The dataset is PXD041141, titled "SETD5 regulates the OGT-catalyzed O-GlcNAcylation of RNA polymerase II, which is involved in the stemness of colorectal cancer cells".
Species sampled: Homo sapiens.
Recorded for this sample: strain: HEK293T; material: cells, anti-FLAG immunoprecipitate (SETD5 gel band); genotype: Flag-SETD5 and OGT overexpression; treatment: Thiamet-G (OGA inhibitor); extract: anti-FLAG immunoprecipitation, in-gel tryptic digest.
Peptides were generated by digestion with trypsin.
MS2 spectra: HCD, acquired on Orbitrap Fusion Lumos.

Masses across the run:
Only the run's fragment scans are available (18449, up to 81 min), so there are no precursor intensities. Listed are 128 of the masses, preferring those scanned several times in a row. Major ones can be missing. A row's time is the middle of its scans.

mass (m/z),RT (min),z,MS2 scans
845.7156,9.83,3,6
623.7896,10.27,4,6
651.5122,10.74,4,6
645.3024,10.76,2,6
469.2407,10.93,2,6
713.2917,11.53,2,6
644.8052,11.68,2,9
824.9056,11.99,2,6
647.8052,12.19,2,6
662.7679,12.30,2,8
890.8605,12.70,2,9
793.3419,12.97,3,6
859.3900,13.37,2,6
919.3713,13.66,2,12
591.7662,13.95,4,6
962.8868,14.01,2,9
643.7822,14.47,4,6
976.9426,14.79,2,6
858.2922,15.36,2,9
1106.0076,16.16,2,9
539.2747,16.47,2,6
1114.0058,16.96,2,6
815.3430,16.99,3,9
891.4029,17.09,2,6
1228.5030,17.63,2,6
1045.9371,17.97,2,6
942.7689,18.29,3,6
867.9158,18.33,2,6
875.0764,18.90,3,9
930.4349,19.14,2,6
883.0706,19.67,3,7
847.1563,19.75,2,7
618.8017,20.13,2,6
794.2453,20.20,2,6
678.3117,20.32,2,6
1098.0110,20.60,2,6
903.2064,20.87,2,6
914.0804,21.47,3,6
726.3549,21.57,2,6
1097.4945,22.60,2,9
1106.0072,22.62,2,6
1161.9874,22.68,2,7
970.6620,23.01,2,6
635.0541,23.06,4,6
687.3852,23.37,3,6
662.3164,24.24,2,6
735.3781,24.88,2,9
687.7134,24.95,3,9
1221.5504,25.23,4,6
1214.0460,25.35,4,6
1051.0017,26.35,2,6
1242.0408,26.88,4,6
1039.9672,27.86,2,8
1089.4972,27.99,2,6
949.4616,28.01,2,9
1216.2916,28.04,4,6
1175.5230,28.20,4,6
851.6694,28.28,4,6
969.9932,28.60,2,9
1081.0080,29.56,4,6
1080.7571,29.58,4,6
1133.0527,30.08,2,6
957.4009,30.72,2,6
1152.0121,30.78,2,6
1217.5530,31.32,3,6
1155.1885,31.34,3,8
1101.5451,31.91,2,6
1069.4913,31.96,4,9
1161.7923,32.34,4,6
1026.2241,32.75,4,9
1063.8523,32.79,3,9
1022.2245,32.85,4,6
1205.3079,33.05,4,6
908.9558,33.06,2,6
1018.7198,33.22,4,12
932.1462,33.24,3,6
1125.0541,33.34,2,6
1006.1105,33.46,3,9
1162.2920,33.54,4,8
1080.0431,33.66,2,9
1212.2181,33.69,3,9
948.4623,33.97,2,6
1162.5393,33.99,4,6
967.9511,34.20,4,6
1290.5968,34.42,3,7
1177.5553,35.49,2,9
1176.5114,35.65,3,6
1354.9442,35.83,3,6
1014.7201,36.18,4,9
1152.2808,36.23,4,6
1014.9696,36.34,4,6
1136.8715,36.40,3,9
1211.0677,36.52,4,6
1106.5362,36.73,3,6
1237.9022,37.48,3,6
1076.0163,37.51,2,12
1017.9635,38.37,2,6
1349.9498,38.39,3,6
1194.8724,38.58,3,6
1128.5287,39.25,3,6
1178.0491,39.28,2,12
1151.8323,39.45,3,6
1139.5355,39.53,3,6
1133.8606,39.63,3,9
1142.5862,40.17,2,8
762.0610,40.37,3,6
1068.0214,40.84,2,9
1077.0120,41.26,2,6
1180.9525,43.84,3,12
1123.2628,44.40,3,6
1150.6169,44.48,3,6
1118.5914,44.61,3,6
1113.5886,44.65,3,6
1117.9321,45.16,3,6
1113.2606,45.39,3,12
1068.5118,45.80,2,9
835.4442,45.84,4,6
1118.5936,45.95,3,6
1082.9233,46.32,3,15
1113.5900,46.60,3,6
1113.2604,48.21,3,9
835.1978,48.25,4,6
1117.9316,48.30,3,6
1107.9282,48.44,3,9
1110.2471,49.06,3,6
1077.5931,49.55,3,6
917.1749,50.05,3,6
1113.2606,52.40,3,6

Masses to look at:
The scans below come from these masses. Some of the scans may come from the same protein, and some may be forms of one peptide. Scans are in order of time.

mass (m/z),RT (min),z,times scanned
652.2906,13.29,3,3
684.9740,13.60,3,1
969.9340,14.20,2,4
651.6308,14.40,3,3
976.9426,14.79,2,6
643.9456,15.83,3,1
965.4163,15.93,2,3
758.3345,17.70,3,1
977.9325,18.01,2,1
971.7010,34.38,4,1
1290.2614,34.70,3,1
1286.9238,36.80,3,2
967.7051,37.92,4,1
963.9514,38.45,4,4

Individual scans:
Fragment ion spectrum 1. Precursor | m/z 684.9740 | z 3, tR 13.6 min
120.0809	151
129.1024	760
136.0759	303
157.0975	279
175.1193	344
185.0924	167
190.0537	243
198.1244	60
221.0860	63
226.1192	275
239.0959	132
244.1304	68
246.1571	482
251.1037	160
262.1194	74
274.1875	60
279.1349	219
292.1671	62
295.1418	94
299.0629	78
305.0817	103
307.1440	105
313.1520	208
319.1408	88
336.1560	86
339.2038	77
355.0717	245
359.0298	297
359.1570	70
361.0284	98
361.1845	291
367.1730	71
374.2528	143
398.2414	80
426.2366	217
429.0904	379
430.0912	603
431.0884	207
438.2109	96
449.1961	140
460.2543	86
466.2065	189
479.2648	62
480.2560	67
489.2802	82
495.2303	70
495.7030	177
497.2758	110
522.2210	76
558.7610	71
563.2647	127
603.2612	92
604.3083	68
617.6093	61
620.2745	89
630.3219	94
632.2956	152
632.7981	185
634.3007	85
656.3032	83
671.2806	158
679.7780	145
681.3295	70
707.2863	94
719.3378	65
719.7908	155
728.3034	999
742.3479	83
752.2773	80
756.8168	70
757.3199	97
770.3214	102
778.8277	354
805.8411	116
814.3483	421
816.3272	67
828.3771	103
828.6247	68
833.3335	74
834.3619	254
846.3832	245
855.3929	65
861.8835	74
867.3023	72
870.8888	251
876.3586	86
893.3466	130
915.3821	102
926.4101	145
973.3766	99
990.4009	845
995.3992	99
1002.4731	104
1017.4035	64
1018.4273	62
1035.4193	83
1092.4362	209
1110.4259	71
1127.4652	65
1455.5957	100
Explained peaks: {"449.1961": "y3", "707.2863": "y5", "893.3466": "y7", "990.4009": "y8", "495.7030": "y8 2+", "1127.4652": "y9", "679.7780": "y12 2+", "1455.5957": "y13", "728.3034": "y13 2+", "778.8277": "y14 2+", "814.3483": "y15 2+", "870.8888": "y16 2+", "185.0924": "b2", "313.1520": "b3", "426.2366": "b4", "497.2758": "b5", "973.3766": "y8-NH3", "1110.4259": "y9-NH3", "719.7908": "y13-NH3 2+", "770.3214": "y14-NH3 2+", "805.8411": "y15-NH3 2+", "861.8835": "y16-H2O 2+", "926.4101": "y17-NH3 2+", "295.1418": "b3-H2O", "479.2648": "b5-H2O", "157.0975": "a2", "398.2414": "a4", "339.2038": "int PQL", "466.2065": "int PGSSH", "563.2647": "int PGSSHP"}
Proposed peptide: SPQLATPGSSHPGEEEC[Carbamidomethyl]RN
How sure: secure
From: Histone-lysine N-methyltransferase SETD5 (SETD5, Q9C0A6)

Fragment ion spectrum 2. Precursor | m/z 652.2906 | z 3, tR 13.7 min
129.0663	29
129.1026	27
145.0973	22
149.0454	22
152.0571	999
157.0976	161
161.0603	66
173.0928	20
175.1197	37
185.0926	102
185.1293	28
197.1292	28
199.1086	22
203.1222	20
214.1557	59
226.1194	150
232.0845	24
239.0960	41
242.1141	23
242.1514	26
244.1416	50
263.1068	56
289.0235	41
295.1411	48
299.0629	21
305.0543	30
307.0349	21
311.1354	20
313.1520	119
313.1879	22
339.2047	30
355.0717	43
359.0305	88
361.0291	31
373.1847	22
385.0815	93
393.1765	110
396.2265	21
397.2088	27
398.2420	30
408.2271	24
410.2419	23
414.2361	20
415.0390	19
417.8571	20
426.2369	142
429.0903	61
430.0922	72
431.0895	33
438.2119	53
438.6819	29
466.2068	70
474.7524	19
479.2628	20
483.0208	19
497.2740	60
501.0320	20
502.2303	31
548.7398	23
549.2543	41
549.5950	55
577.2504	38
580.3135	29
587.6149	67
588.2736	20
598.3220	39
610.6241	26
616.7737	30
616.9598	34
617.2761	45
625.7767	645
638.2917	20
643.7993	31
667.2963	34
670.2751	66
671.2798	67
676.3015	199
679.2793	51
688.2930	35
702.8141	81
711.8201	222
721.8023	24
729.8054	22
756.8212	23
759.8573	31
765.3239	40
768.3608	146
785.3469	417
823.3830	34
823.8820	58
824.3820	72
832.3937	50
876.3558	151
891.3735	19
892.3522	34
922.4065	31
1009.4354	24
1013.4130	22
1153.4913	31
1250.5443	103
Explained peaks: {"175.1197": "y1", "876.3558": "y7", "438.6819": "y7 2+", "1013.4130": "y8", "679.2793": "y12 2+", "729.8054": "y13 2+", "765.3239": "y14 2+", "185.0926": "b2", "313.1520": "b3", "426.2369": "b4", "497.2740": "b5", "598.3220": "b6", "670.2751": "y12-H2O 2+", "295.1411": "b3-H2O", "408.2271": "b4-H2O", "479.2628": "b5-H2O", "580.3135": "b6-H2O", "157.0976": "a2", "398.2420": "a4"}
Proposed peptide: SPQLATP[Oxidation]GSSHPGEEEC[Carbamidomethyl]R
How sure: outside chance
From: Histone-lysine N-methyltransferase SETD5 (SETD5, Q9C0A6), if the peptide is right

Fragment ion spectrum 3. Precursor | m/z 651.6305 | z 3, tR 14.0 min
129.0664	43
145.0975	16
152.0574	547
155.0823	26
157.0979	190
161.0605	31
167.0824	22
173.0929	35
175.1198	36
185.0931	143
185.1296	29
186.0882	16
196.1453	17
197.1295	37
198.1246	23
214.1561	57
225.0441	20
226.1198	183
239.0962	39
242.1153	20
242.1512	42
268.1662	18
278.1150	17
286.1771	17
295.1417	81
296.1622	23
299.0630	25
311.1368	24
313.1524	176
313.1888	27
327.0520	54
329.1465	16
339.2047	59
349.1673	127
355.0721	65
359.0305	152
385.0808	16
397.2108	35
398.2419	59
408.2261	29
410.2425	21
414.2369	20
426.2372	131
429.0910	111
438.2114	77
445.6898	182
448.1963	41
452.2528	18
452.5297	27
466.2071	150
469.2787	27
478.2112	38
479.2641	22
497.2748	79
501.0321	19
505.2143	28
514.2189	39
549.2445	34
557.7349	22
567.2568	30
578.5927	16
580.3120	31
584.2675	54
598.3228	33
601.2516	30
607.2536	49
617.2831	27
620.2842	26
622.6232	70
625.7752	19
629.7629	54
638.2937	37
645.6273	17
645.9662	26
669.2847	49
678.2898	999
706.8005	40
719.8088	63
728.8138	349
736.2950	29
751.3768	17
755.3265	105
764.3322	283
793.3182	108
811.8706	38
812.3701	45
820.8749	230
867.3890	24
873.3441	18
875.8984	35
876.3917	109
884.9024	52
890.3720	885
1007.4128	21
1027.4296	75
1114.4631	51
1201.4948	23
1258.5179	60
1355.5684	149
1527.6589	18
Against scan 1, this peptide measures about 100.03 Da lighter. Shared peaks include scan 1's b2, b3, b4 and b5. Shifted by that mass, divided by the ion's charge: that scan's y3 to 349.1673 (y2 here), y5 to 607.2536 (y4 here), y7 to 793.3182 (y6 here), y8 to 890.3720 (y7 here), y8 2+ to 445.6898 (y7 2+ here).
Explained peaks: {"175.1198": "y1", "349.1673": "y2", "478.2112": "y3", "607.2536": "y4", "736.2950": "y5", "793.3182": "y6", "890.3720": "y7", "445.6898": "y7 2+", "1027.4296": "y8", "514.2189": "y8 2+", "1114.4631": "y9", "557.7349": "y9 2+", "1201.4948": "y10", "601.2516": "y10 2+", "1258.5179": "y11", "629.7629": "y11 2+", "1355.5684": "y12", "678.2898": "y12 2+", "728.8138": "y13 2+", "1527.6589": "y14", "764.3322": "y14 2+", "820.8749": "y15 2+", "884.9024": "y16 2+", "622.6232": "y17 3+", "185.0931": "b2", "313.1524": "b3", "426.2372": "b4", "497.2748": "b5", "598.3228": "b6", "873.3441": "y7-NH3", "505.2143": "y8-H2O 2+", "669.2847": "y12-H2O 2+", "719.8088": "y13-H2O 2+", "755.3265": "y14-H2O 2+", "811.8706": "y15-H2O 2+", "875.8984": "y16-H2O 2+", "876.3917": "y16-NH3 2+", "167.0824": "b2-H2O", "295.1417": "b3-H2O", "408.2261": "b4-H2O", "479.2641": "b5-H2O", "580.3120": "b6-H2O", "157.0979": "a2", "398.2419": "a4", "469.2787": "a5", "645.6273": "parent-H2O 3+", "145.0975": "int AT-CO", "155.0823": "int PG", "173.0929": "int AT", "185.1296": "int LA", "198.1246": "int PQ-CO", "214.1561": "int QL-CO", "226.1198": "int PQ", "242.1153": "int PGS", "242.1512": "int QL", "268.1662": "int LAT-H2O", "286.1771": "int LAT", "313.1888": "int QLA", "329.1465": "int PGSS", "339.2047": "int PQL", "410.2425": "int PQLA", "414.2369": "int QLAT", "466.2071": "int PGSSH", "645.9662": "parent-H2O 3+ 13C", "812.3701": "y15-H2O 2+ 13C"}
Proposed peptide: SPQLATPGSSHPGEEEC[Propionamide]R
How sure: probable
From: Histone-lysine N-methyltransferase SETD5 (SETD5, Q9C0A6)

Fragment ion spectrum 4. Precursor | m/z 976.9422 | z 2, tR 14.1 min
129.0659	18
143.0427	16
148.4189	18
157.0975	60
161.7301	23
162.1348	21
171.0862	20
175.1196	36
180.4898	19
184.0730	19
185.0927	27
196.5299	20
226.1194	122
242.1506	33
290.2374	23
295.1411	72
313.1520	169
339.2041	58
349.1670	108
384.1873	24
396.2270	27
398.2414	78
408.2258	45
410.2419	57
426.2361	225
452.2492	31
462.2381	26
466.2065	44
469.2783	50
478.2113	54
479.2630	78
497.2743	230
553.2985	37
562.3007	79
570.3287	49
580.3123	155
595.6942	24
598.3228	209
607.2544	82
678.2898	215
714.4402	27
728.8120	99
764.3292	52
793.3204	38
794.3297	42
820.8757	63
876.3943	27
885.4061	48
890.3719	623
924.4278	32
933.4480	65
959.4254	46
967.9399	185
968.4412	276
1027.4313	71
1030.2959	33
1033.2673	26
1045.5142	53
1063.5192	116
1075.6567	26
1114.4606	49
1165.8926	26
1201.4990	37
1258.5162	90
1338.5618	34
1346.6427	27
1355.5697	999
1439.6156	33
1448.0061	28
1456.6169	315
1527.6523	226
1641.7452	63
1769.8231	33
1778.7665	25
Same neutral mass as scan 3, in a different charge state and at about the same time. Recurring here: that scan's y10, y11, y12, y12 2+, y13 2+, y14, y14 2+ and y15 2+.
Explained peaks: {"175.1196": "y1", "349.1670": "y2", "478.2113": "y3", "607.2544": "y4", "793.3204": "y6", "890.3719": "y7", "1027.4313": "y8", "1114.4606": "y9", "1201.4990": "y10", "1258.5162": "y11", "1355.5697": "y12", "678.2898": "y12 2+", "1456.6169": "y13", "728.8120": "y13 2+", "1527.6523": "y14", "764.3292": "y14 2+", "820.8757": "y15 2+", "185.0927": "b2", "313.1520": "b3", "426.2361": "b4", "497.2743": "b5", "598.3228": "b6", "1063.5192": "b11", "1346.6427": "b14", "1778.7665": "b17", "876.3943": "y16-NH3 2+", "924.4278": "y17-H2O 2+", "295.1411": "b3-H2O", "408.2258": "b4-H2O", "479.2630": "b5-H2O", "580.3123": "b6-H2O", "1045.5142": "b11-H2O", "157.0975": "a2", "398.2414": "a4", "469.2783": "a5", "570.3287": "a6", "967.9399": "parent-H2O 2+", "968.4412": "parent-NH3 2+", "226.1194": "int PQ", "242.1506": "int QL", "339.2041": "int PQL", "410.2419": "int PQLA", "466.2065": "int PGSSH"}
Proposed peptide: SPQLATPGSSHPGEEEC[Propionamide]R
How sure: probable
From: Histone-lysine N-methyltransferase SETD5 (SETD5, Q9C0A6)

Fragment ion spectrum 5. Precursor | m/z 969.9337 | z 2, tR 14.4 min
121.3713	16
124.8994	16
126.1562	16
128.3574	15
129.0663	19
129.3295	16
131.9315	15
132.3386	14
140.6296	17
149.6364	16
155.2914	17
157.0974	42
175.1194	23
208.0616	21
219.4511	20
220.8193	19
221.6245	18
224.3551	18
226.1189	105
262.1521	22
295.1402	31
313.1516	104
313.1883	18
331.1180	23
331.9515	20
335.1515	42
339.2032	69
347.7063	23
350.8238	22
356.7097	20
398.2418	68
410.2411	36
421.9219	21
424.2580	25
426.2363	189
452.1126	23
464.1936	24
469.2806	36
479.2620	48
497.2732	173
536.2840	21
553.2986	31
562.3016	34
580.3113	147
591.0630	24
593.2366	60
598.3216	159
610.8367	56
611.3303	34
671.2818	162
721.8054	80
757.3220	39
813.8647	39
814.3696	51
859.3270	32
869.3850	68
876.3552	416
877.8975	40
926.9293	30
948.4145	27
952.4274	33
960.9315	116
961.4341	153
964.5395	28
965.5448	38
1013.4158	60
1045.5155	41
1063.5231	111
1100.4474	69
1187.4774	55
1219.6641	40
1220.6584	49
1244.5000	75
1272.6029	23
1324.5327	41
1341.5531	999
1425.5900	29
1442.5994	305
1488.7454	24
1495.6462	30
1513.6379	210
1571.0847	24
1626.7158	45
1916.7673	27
Compared with scan 3, the neutral mass is about 14.02 Da lighter. Recurring here: scan 3's b3, b4, b5, b6 and y1. Moved by the same mass: that scan's y2 to 335.1515, y3 to 464.1936, y4 to 593.2366, y7 to 876.3552, y8 to 1013.4158.
Explained peaks: {"175.1194": "y1", "335.1515": "y2", "464.1936": "y3", "593.2366": "y4", "876.3552": "y7", "1013.4158": "y8", "1100.4474": "y9", "1187.4774": "y10", "1244.5000": "y11", "1341.5531": "y12", "671.2818": "y12 2+", "1442.5994": "y13", "721.8054": "y13 2+", "1513.6379": "y14", "757.3220": "y14 2+", "1626.7158": "y15", "813.8647": "y15 2+", "877.8975": "y16 2+", "313.1516": "b3", "426.2363": "b4", "497.2732": "b5", "598.3216": "b6", "1063.5231": "b11", "859.3270": "y7-NH3", "1324.5327": "y12-NH3", "869.3850": "y16-NH3 2+", "295.1402": "b3-H2O", "479.2620": "b5-H2O", "580.3113": "b6-H2O", "1045.5155": "b11-H2O", "157.0974": "a2", "398.2418": "a4", "469.2806": "a5", "960.9315": "parent-H2O 2+", "226.1189": "int PQ", "313.1883": "int QLA", "339.2032": "int PQL", "410.2411": "int PQLA", "814.3696": "y15 2+ 13C", "961.4341": "parent-H2O 2+ 13C"}
Proposed peptide: SPQLATPGSSHPGEEEC[Carbamidomethyl]R
How sure: secure
From: Histone-lysine N-methyltransferase SETD5 (SETD5, Q9C0A6)

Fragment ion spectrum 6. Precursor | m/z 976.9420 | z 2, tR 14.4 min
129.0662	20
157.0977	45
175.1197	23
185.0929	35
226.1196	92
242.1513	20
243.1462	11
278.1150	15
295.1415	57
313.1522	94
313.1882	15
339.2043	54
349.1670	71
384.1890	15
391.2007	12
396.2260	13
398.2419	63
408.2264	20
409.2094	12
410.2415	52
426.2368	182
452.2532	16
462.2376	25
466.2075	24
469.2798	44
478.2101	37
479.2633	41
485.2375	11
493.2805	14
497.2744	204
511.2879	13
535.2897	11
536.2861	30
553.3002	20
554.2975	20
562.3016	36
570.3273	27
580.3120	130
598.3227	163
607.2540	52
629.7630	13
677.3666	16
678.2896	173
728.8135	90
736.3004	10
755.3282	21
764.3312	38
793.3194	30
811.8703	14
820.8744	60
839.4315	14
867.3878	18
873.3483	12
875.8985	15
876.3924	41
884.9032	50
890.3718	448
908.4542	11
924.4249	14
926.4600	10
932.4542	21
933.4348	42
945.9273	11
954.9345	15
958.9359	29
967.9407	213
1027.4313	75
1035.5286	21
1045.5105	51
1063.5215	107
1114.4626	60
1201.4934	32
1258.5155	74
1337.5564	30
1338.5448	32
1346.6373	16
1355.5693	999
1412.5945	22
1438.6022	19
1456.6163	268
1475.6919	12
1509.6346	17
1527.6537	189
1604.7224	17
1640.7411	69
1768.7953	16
Same neutral mass as scan 3, at another charge and at about the same time. Recurring here: that scan's y11 2+, y12, y12 2+, y13 2+, y14, y14 2+, y15 2+ and y16 2+.
Explained peaks: {"175.1197": "y1", "349.1670": "y2", "478.2101": "y3", "607.2540": "y4", "736.3004": "y5", "793.3194": "y6", "890.3718": "y7", "1027.4313": "y8", "1114.4626": "y9", "1201.4934": "y10", "1258.5155": "y11", "629.7630": "y11 2+", "1355.5693": "y12", "678.2896": "y12 2+", "1456.6163": "y13", "728.8135": "y13 2+", "1527.6537": "y14", "764.3312": "y14 2+", "1640.7411": "y15", "820.8744": "y15 2+", "1768.7953": "y16", "884.9032": "y16 2+", "933.4348": "y17 2+", "185.0929": "b2", "313.1522": "b3", "426.2368": "b4", "497.2744": "b5", "598.3227": "b6", "839.4315": "b9", "926.4600": "b10", "1063.5215": "b11", "1346.6373": "b14", "1475.6919": "b15", "1604.7224": "b16", "873.3483": "y7-NH3", "1337.5564": "y12-H2O", "1338.5448": "y12-NH3", "1438.6022": "y13-H2O", "1509.6346": "y14-H2O", "755.3282": "y14-H2O 2+", "811.8703": "y15-H2O 2+", "875.8985": "y16-H2O 2+", "876.3924": "y16-NH3 2+", "924.4249": "y17-H2O 2+", "295.1415": "b3-H2O", "408.2264": "b4-H2O", "409.2094": "b4-NH3", "479.2633": "b5-H2O", "580.3120": "b6-H2O", "677.3666": "b7-H2O", "908.4542": "b10-H2O", "1045.5105": "b11-H2O", "157.0977": "a2", "398.2419": "a4", "469.2798": "a5", "570.3273": "a6", "1035.5286": "a11", "967.9407": "parent-H2O 2+", "226.1196": "int PQ", "242.1513": "int QL", "313.1882": "int QLA", "339.2043": "int PQL", "410.2415": "int PQLA", "466.2075": "int PGSSH", "511.2879": "int PQLAT"}
Proposed peptide: SPQLATPGSSHPGEEEC[Propionamide]R
How sure: probable
From: Histone-lysine N-methyltransferase SETD5 (SETD5, Q9C0A6)

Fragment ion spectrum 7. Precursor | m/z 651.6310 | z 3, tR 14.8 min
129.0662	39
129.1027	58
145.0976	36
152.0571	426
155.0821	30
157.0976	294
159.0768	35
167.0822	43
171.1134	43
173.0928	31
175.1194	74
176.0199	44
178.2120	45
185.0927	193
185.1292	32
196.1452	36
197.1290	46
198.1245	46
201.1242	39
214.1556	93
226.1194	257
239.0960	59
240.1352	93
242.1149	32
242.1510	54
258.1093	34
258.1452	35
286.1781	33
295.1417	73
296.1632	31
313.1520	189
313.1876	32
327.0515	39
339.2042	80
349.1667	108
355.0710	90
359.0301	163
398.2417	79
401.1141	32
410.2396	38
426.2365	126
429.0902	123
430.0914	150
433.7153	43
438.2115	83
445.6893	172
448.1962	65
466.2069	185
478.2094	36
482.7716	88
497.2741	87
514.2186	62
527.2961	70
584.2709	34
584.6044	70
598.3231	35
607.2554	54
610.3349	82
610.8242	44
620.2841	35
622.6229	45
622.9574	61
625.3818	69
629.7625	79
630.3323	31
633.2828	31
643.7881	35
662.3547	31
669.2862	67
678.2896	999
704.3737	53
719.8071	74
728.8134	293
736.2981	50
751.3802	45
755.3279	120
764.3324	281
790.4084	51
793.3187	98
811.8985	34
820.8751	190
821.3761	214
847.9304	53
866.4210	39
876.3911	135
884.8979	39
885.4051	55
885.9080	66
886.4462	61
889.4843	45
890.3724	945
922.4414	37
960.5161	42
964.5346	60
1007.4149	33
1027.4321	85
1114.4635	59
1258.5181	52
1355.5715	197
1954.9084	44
Same neutral mass as scan 4, in a different charge state. Recurring here: scan 4's y8, y9, y11, y12, y12 2+, y13 2+, y14 2+ and y15 2+.
Explained peaks: {"175.1194": "y1", "349.1667": "y2", "478.2094": "y3", "607.2554": "y4", "736.2981": "y5", "793.3187": "y6", "890.3724": "y7", "445.6893": "y7 2+", "1027.4321": "y8", "514.2186": "y8 2+", "1114.4635": "y9", "1258.5181": "y11", "629.7625": "y11 2+", "1355.5715": "y12", "678.2896": "y12 2+", "728.8134": "y13 2+", "764.3324": "y14 2+", "820.8751": "y15 2+", "884.8979": "y16 2+", "622.6229": "y17 3+", "185.0927": "b2", "313.1520": "b3", "426.2365": "b4", "497.2741": "b5", "598.3231": "b6", "669.2862": "y12-H2O 2+", "719.8071": "y13-H2O 2+", "755.3279": "y14-H2O 2+", "876.3911": "y16-NH3 2+", "167.0822": "b2-H2O", "295.1417": "b3-H2O", "157.0976": "a2", "398.2417": "a4", "145.0976": "int AT-CO", "155.0821": "int PG", "173.0928": "int AT", "185.1292": "int LA", "198.1245": "int PQ-CO", "214.1556": "int QL-CO", "226.1194": "int PQ", "242.1149": "int PGS", "242.1510": "int QL", "286.1781": "int LAT", "313.1876": "int QLA", "339.2042": "int PQL", "410.2396": "int PQLA", "466.2069": "int PGSSH", "622.9574": "y17 3+ 13C", "821.3761": "y15 2+ 13C", "885.4051": "y16 2+ 13C", "885.9080": "y16 2+ 13C2"}
Proposed peptide: SPQLATPGSSHPGEEEC[Propionamide]R
How sure: probable
From: Histone-lysine N-methyltransferase SETD5 (SETD5, Q9C0A6)

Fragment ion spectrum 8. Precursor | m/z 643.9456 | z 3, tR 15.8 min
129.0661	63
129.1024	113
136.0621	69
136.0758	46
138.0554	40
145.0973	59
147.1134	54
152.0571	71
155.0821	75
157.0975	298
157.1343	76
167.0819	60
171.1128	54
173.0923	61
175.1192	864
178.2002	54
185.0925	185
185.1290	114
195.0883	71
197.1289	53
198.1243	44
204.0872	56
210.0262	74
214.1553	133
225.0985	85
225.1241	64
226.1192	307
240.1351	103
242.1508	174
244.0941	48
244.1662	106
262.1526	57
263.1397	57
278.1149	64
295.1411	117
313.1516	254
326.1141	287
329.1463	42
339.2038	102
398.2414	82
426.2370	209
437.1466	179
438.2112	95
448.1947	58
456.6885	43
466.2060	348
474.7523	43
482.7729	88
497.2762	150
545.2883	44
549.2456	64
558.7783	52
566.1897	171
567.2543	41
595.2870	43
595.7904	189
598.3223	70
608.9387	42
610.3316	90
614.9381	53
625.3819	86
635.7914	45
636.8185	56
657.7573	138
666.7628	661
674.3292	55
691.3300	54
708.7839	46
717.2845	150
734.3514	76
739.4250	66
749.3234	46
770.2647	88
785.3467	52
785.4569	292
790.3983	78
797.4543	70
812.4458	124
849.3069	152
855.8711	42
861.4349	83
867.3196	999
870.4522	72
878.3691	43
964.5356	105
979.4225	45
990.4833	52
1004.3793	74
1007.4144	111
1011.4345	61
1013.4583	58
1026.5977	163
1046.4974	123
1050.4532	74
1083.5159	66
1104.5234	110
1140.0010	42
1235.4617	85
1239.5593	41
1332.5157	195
Compared with scan 5, the neutral mass is about 9.04 Da lighter. Shared peaks include that scan's b3, b4, b5, b6 and y1. Shifted by that mass: that scan's y2 to 326.1141, y7 to 867.3196, y8 to 1004.3793, y11 to 1235.4617, y12 to 1332.5157.
Explained peaks: {"175.1192": "y1", "326.1141": "y2", "770.2647": "y6", "867.3196": "y7", "1004.3793": "y8", "1235.4617": "y11", "1332.5157": "y12", "666.7628": "y12 2+", "717.2845": "y13 2+", "614.9381": "y17 3+", "185.0925": "b2", "313.1516": "b3", "426.2370": "b4", "497.2762": "b5", "598.3223": "b6", "878.3691": "b17 2+", "437.1466": "y3-H2O", "566.1897": "y4-H2O", "849.3069": "y7-H2O", "657.7573": "y12-H2O 2+", "167.0819": "b2-H2O", "295.1411": "b3-H2O", "1046.4974": "b11-NH3", "157.0975": "a2", "398.2414": "a4", "145.0973": "int AT-CO", "155.0821": "int PG", "157.1343": "int LA-CO", "173.0923": "int AT", "185.1290": "int LA", "198.1243": "int PQ-CO", "214.1553": "int QL-CO", "225.0985": "int SH", "226.1192": "int PQ", "242.1508": "int QL", "329.1463": "int PGSS", "339.2038": "int PQL", "466.2060": "int PGSSH"}
Proposed peptide: SPQLATPGSSHPGEEEC[Trioxidation]R
How sure: probable
From: Histone-lysine N-methyltransferase SETD5 (SETD5, Q9C0A6)

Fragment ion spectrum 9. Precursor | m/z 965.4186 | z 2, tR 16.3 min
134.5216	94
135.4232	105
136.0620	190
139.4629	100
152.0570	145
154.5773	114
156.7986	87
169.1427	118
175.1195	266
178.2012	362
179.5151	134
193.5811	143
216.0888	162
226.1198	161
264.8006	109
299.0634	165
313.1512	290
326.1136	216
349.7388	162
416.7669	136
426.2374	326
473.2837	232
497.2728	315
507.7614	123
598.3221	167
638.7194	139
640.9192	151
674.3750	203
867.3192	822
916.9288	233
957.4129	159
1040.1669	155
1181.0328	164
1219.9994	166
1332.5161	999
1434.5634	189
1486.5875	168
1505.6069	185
Explained peaks: {"175.1195": "y1", "326.1136": "y2", "867.3192": "y7", "1332.5161": "y12", "313.1512": "b3", "426.2374": "b4", "497.2728": "b5", "598.3221": "b6", "1486.5875": "y14-H2O", "226.1198": "int PQ"}
Proposed peptide: SPQLATPGSSHPGEEEC[Trioxidation]R
How sure: uncertain
From: Histone-lysine N-methyltransferase SETD5 (SETD5, Q9C0A6), if the peptide is right

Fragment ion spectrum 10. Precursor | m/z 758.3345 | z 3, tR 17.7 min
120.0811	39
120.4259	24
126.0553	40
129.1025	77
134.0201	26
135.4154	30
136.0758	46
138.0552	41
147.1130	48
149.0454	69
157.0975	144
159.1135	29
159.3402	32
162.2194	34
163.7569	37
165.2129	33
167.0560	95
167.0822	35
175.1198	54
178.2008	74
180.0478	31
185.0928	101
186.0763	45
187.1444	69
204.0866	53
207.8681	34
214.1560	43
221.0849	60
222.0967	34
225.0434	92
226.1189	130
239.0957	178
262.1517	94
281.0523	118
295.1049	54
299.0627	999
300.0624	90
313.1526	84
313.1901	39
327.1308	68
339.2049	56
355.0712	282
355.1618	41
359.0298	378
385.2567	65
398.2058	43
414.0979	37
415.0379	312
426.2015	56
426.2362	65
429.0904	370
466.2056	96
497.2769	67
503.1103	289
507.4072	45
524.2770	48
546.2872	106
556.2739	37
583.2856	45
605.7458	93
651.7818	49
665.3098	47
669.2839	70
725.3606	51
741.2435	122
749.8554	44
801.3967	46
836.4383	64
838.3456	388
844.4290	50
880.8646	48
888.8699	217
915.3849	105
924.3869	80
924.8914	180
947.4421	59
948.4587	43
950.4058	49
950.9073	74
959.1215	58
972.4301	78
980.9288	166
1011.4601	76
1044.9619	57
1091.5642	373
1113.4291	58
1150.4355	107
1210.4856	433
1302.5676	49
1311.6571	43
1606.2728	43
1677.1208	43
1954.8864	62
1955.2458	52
Relative to scan 1, this peptide measures about 220.08 Da heavier. The peaks in common include scan 1's b2, b3, b4 and b5. Shifted by that mass, divided by the ion's charge: scan 1's y3 to 669.2839 (y5 here), y7 to 1113.4291 (y9 here), y8 to 1210.4856 (y10 here), y8 2+ to 605.7458 (y10 2+ here), y13 2+ to 838.3456 (y15 2+ here).
Explained peaks: {"669.2839": "y5", "1113.4291": "y9", "1210.4856": "y10", "605.7458": "y10 2+", "838.3456": "y15 2+", "888.8699": "y16 2+", "924.3869": "y17 2+", "980.9288": "y18 2+", "1044.9619": "y19 2+", "185.0928": "b2", "313.1526": "b3", "426.2362": "b4", "497.2769": "b5", "915.3849": "y17-H2O 2+", "167.0822": "b2-H2O", "665.3098": "b14-NH3 2+", "157.0975": "a2", "313.1901": "int QLA", "339.2049": "int PQL", "466.2056": "int PGSSH", "136.0758": "imm(Y)"}
Proposed peptide: SPQLATPGSSHPGEEEC[Carbamidomethyl]RNGY
How sure: probable
From: Histone-lysine N-methyltransferase SETD5 (SETD5, Q9C0A6)

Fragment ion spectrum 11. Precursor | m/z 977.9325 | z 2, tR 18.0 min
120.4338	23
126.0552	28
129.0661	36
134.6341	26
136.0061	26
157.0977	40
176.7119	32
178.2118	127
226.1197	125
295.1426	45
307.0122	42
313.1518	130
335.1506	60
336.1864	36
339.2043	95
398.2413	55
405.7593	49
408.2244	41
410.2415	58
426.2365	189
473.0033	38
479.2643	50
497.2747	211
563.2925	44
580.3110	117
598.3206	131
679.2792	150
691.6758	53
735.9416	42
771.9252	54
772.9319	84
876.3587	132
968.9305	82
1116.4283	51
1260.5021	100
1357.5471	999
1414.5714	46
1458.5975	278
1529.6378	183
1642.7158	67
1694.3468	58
Explained peaks: {"335.1506": "y2", "876.3587": "y7", "1260.5021": "y11", "1357.5471": "y12", "679.2792": "y12 2+", "1458.5975": "y13", "1529.6378": "y14", "1642.7158": "y15", "313.1518": "b3", "426.2365": "b4", "497.2747": "b5", "598.3206": "b6", "295.1426": "b3-H2O", "408.2244": "b4-H2O", "479.2643": "b5-H2O", "580.3110": "b6-H2O", "157.0977": "a2", "398.2413": "a4", "968.9305": "parent-H2O 2+", "226.1197": "int PQ", "339.2043": "int PQL", "410.2415": "int PQLA"}
Proposed peptide: SPQLATPGSSH[Oxidation]PGEEEC[Carbamidomethyl]R
How sure: outside chance
From: Histone-lysine N-methyltransferase SETD5 (SETD5, Q9C0A6), if the peptide is right

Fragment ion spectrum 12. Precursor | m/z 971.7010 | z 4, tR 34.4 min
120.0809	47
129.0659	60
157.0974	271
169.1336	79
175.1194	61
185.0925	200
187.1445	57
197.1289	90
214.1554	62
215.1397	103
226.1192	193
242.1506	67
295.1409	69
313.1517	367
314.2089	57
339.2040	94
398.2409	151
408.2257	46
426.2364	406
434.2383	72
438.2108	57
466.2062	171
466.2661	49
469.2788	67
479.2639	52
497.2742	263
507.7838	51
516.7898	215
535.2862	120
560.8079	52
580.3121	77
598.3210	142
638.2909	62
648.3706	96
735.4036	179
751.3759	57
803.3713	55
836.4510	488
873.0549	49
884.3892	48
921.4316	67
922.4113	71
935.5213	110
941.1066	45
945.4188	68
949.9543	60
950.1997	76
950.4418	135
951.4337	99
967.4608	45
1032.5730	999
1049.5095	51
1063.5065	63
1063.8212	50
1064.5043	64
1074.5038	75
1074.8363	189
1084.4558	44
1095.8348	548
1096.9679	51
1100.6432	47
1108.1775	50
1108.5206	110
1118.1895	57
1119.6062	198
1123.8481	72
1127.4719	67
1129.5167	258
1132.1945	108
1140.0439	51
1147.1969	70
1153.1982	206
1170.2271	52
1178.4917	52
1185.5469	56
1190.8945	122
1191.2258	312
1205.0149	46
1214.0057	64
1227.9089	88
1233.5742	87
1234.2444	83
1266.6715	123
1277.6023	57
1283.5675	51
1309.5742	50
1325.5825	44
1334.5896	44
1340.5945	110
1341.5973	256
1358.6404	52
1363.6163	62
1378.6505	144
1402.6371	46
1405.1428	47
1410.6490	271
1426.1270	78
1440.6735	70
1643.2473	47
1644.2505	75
Explained peaks: {"175.1194": "y1", "434.2383": "y4", "535.2862": "y5", "648.3706": "y6", "735.4036": "y7", "836.4510": "y8", "935.5213": "y9", "1032.5730": "y10", "516.7898": "y10 2+", "1119.6062": "y11", "1266.6715": "y12", "941.1066": "y25 3+", "1063.8212": "y29 3+", "1191.2258": "y33 3+", "949.9543": "y35 4+", "185.0925": "b2", "313.1517": "b3", "426.2364": "b4", "497.2742": "b5", "598.3210": "b6", "1309.5742": "b24 2+", "922.4113": "b25 3+", "507.7838": "y10-H2O 2+", "1402.6371": "y25-NH3 2+", "295.1409": "b3-H2O", "408.2257": "b4-H2O", "479.2639": "b5-H2O", "580.3121": "b6-H2O", "1127.4719": "b21-NH3 2+", "157.0974": "a2", "398.2409": "a4", "469.2788": "a5", "169.1336": "int PV-CO", "187.1445": "int LT-CO", "197.1289": "int PV", "214.1554": "int QL-CO", "215.1397": "int LT", "226.1192": "int PQ", "242.1506": "int QL", "339.2040": "int PQL", "466.2062": "int PGSSH", "120.0809": "imm(F)", "950.1997": "y35 4+ 13C"}
Proposed peptide: SPQLATPGSSHP[Oxidation]GEEEC[Carbamidomethyl]RNGYSLM[Oxidation]FSPVTSLTTASR
How sure: outside chance
Close rivals: SPQLATP[Oxidation]GSSHPGEEEC[Carbamidomethyl]RNGYSLM[Oxidation]FSPVTSLTTASR (outside chance); SPQLATP[Oxidation]GSSHP[Oxidation]GEEEC[Carbamidomethyl]RNGYSLMFSPVTSLTTASR (outside chance)
The peaks do not settle the modification site.
From: Histone-lysine N-methyltransferase SETD5 (SETD5, Q9C0A6), if the peptide is right

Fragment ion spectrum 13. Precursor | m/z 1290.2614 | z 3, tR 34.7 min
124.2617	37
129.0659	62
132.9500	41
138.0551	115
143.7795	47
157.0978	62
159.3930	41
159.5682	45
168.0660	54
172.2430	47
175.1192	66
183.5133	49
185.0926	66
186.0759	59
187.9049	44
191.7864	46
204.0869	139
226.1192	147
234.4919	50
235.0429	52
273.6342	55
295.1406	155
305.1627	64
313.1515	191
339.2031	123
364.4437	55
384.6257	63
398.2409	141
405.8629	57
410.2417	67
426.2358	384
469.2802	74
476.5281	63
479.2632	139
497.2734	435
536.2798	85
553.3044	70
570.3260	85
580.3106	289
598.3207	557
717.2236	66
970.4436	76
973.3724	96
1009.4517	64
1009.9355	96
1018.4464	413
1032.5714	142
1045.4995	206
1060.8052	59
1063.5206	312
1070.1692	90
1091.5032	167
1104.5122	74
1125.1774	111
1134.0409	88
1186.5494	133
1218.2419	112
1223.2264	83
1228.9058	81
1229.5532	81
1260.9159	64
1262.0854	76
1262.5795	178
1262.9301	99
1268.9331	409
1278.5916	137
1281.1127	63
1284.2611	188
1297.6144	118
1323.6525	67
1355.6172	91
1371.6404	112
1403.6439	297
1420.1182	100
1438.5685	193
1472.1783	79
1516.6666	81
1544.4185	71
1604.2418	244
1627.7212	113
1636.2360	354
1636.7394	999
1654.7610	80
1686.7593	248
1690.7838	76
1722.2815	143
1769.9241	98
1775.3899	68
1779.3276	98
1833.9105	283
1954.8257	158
Compared with scan 10, the neutral mass is about 1595.78 Da heavier. Shared peaks include scan 10's b2, b3, b4 and b5. Moved by the same mass, divided by the ion's charge: scan 10's y10 2+ to 1403.6439 (y25 2+ here), y15 2+ to 1636.2360 (y30 2+ here), y16 2+ to 1686.7593 (y31 2+ here), y17 2+ to 1722.2815 (y32 2+ here).
Explained peaks: {"175.1192": "y1", "1032.5714": "y10", "1833.9105": "y17", "1262.0854": "y22 2+", "1403.6439": "y25 2+", "1472.1783": "y26 2+", "1636.2360": "y30 2+", "1686.7593": "y31 2+", "1722.2815": "y32 2+", "1228.9058": "y34 3+", "185.0926": "b2", "313.1515": "b3", "426.2358": "b4", "497.2734": "b5", "598.3207": "b6", "1063.5206": "b11", "1018.4464": "b19 2+", "1371.6404": "y25-CH4SO 2+", "1604.2418": "y30-CH4SO 2+", "1627.7212": "y30-NH3 2+", "1654.7610": "y31-CH4SO 2+", "295.1406": "b3-H2O", "479.2632": "b5-H2O", "580.3106": "b6-H2O", "1045.4995": "b11-H2O", "1009.9355": "b19-NH3 2+", "157.0978": "a2", "398.2409": "a4", "469.2802": "a5", "570.3260": "a6", "1268.9331": "parent-CH4SO 3+", "1284.2611": "parent-H2O 3+", "226.1192": "int PQ", "339.2031": "int PQL", "410.2417": "int PQLA", "1262.5795": "y22 2+ 13C", "1636.7394": "y30 2+ 13C"}
Proposed peptide: SPQLATPGSSHPGEEEC[Carbamidomethyl]RN[Deamidated]GYSLM[Oxidation]FSPVTSLTTASR
How sure: probable
From: Histone-lysine N-methyltransferase SETD5 (SETD5, Q9C0A6)

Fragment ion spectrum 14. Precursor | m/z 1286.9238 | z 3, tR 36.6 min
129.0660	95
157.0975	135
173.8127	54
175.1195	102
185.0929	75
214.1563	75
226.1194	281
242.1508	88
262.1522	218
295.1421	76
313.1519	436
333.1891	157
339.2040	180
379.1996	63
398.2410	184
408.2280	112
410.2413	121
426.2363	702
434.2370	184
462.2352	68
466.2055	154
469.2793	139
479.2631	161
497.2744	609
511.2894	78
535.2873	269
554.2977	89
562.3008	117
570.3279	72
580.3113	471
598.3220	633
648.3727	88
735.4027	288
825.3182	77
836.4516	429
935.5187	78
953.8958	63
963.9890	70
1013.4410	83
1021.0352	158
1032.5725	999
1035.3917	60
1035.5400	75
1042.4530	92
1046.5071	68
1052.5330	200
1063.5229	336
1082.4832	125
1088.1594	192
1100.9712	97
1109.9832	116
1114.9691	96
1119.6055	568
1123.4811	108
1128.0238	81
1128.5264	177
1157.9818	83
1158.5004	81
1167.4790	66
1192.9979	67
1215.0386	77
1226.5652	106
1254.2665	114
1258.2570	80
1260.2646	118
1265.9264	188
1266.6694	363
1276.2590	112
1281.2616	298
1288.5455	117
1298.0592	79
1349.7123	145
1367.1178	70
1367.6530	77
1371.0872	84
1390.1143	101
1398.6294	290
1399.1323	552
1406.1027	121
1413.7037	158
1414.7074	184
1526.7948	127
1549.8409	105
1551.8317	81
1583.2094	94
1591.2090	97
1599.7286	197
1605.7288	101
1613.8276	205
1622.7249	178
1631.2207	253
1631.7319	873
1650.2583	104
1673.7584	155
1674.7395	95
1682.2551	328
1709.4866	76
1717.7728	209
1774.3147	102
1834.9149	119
Compared with scan 13, this peptide measures about 10.01 Da lighter. The peaks in common include scan 13's b2, b3, b4, b5, b6, b11, y1 and y10. Moved by the same mass, divided by the ion's charge: scan 13's b19 2+ to 1013.4410, y25 2+ to 1398.6294, y30 2+ to 1631.2207.
Explained peaks: {"175.1195": "y1", "262.1522": "y2", "333.1891": "y3", "434.2370": "y4", "535.2873": "y5", "648.3727": "y6", "735.4027": "y7", "836.4516": "y8", "935.5187": "y9", "1032.5725": "y10", "1119.6055": "y11", "1266.6694": "y12", "1413.7037": "y13", "1526.7948": "y14", "1613.8276": "y15", "1052.5330": "y19 2+", "1128.0238": "y20 2+", "1398.6294": "y25 2+", "1631.2207": "y30 2+", "185.0929": "b2", "313.1519": "b3", "426.2363": "b4", "497.2744": "b5", "598.3220": "b6", "1063.5229": "b11", "1013.4410": "b19 2+", "1123.4811": "b21 2+", "1349.7123": "y13-CH4SO", "1390.1143": "y25-NH3 2+", "1622.7249": "y30-NH3 2+", "295.1421": "b3-H2O", "408.2280": "b4-H2O", "479.2631": "b5-H2O", "580.3113": "b6-H2O", "1114.9691": "b21-NH3 2+", "1157.9818": "b22-H2O 2+", "1288.5455": "b24-NH3 2+", "157.0975": "a2", "398.2410": "a4", "469.2793": "a5", "570.3279": "a6", "1281.2616": "parent-NH3 3+", "214.1563": "int QL-CO", "226.1194": "int PQ", "242.1508": "int QL", "339.2040": "int PQL", "410.2413": "int PQLA", "466.2055": "int PGSSH", "511.2894": "int PQLAT", "1128.5264": "y20 2+ 13C", "1399.1323": "y25 2+ 13C", "1414.7074": "y13 13C", "1631.7319": "y30 2+ 13C"}
Proposed peptide: SPQLATPGSSHPGEEEC[Trioxidation]RNGYSLM[Oxidation]FSPVTSLTTASR
How sure: probable
From: Histone-lysine N-methyltransferase SETD5 (SETD5, Q9C0A6)

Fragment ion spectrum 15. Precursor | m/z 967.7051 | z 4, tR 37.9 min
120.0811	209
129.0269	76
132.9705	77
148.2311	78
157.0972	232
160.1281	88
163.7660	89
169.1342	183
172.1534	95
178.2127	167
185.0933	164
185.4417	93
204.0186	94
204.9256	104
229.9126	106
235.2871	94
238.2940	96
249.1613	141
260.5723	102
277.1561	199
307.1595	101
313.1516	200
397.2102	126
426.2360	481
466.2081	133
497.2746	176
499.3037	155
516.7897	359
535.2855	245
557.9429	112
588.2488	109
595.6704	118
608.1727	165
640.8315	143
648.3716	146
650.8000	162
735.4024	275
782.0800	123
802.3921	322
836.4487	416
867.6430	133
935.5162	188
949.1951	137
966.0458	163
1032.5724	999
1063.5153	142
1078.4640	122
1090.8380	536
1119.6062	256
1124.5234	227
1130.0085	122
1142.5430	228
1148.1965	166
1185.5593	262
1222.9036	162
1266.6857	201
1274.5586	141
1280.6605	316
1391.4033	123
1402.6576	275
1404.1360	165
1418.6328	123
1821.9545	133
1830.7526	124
Against scan 13, the neutral mass is about 0.97 Da lighter. The peaks in common include scan 13's b2, b3, b4, b5, b11 and y10.
Explained peaks: {"535.2855": "y5", "648.3716": "y6", "735.4024": "y7", "836.4487": "y8", "935.5162": "y9", "1032.5724": "y10", "516.7897": "y10 2+", "1119.6062": "y11", "1266.6857": "y12", "1090.8380": "y30 3+", "1124.5234": "y31 3+", "1148.1965": "y32 3+", "185.0933": "b2", "313.1516": "b3", "426.2360": "b4", "497.2746": "b5", "1063.5153": "b11", "1418.6328": "b26 2+", "157.0972": "a2", "466.2081": "int PGSSH", "120.0811": "imm(F)"}
Proposed peptide: SPQLATPGSSHPGEEEC[Carbamidomethyl]RNGYSLM[Oxidation]FSPVTSLTTASR
How sure: probable
From: Histone-lysine N-methyltransferase SETD5 (SETD5, Q9C0A6)

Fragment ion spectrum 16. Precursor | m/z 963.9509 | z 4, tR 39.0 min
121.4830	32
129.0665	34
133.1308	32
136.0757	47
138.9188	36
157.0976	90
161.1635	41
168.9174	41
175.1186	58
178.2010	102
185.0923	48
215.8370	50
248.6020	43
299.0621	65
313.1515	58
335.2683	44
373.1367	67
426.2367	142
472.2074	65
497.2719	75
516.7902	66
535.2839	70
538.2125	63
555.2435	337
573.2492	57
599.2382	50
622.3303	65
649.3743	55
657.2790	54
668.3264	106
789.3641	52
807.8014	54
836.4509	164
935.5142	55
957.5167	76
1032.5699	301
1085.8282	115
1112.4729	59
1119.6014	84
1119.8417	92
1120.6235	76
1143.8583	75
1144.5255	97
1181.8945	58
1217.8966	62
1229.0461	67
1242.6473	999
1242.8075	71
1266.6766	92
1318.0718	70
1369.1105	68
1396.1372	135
Relative to scan 13, this peptide measures about 15.99 Da lighter. The peaks in common include scan 13's b2, b3, b4, b5, y1 and y10.
Explained peaks: {"175.1186": "y1", "535.2839": "y5", "836.4509": "y8", "935.5142": "y9", "1032.5699": "y10", "516.7902": "y10 2+", "1119.6014": "y11", "1266.6766": "y12", "1085.8282": "y30 3+", "185.0923": "b2", "313.1515": "b3", "426.2367": "b4", "497.2719": "b5", "157.0976": "a2", "136.0757": "imm(Y)"}
Proposed peptide: SPQLATPGSSHPGEEEC[Carbamidomethyl]RN[Deamidated]GYSLMFSPVTSLTTASR
How sure: probable
From: Histone-lysine N-methyltransferase SETD5 (SETD5, Q9C0A6)

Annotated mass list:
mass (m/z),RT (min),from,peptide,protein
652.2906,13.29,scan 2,SPQLATP[Oxidation]GSSHPGEEEC[Carbamidomethyl]R (only a guess),"SETD5, if the peptide is right"
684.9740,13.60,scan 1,SPQLATPGSSHPGEEEC[Carbamidomethyl]RN,SETD5
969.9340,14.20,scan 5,SPQLATPGSSHPGEEEC[Carbamidomethyl]R,SETD5
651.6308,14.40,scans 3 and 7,SPQLATPGSSHPGEEEC[Propionamide]R,SETD5
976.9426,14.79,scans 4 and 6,SPQLATPGSSHPGEEEC[Propionamide]R,SETD5
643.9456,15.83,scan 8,SPQLATPGSSHPGEEEC[Trioxidation]R,SETD5
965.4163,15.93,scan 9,SPQLATPGSSHPGEEEC[Trioxidation]R (only a guess),"SETD5, if the peptide is right"
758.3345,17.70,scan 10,SPQLATPGSSHPGEEEC[Carbamidomethyl]RNGY,SETD5
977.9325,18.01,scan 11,SPQLATPGSSH[Oxidation]PGEEEC[Carbamidomethyl]R (only a guess),"SETD5, if the peptide is right"
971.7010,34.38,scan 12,SPQLATPGSSHP[Oxidation]GEEEC[Carbamidomethyl]RNGYSLM[Oxidation]FSPVTSLTTASR (only a guess),"SETD5, if the peptide is right"
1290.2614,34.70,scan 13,SPQLATPGSSHPGEEEC[Carbamidomethyl]RN[Deamidated]GYSLM[Oxidation]FSPVTSLTTASR,SETD5
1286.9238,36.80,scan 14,SPQLATPGSSHPGEEEC[Trioxidation]RNGYSLM[Oxidation]FSPVTSLTTASR,SETD5
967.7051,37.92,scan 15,SPQLATPGSSHPGEEEC[Carbamidomethyl]RNGYSLM[Oxidation]FSPVTSLTTASR,SETD5
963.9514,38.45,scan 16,SPQLATPGSSHPGEEEC[Carbamidomethyl]RN[Deamidated]GYSLMFSPVTSLTTASR,SETD5

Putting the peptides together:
- Scans 1, 3, 4, 5, 6, 7, 8, 10, 13, 14, 15 and 16: 4 peptides of Histone-lysine N-methyltransferase SETD5 (SETD5, Q9C0A6). These scans cover residues 865-900 of its 1442 residues. Scans 2, 9, 11 and 12 may belong here too.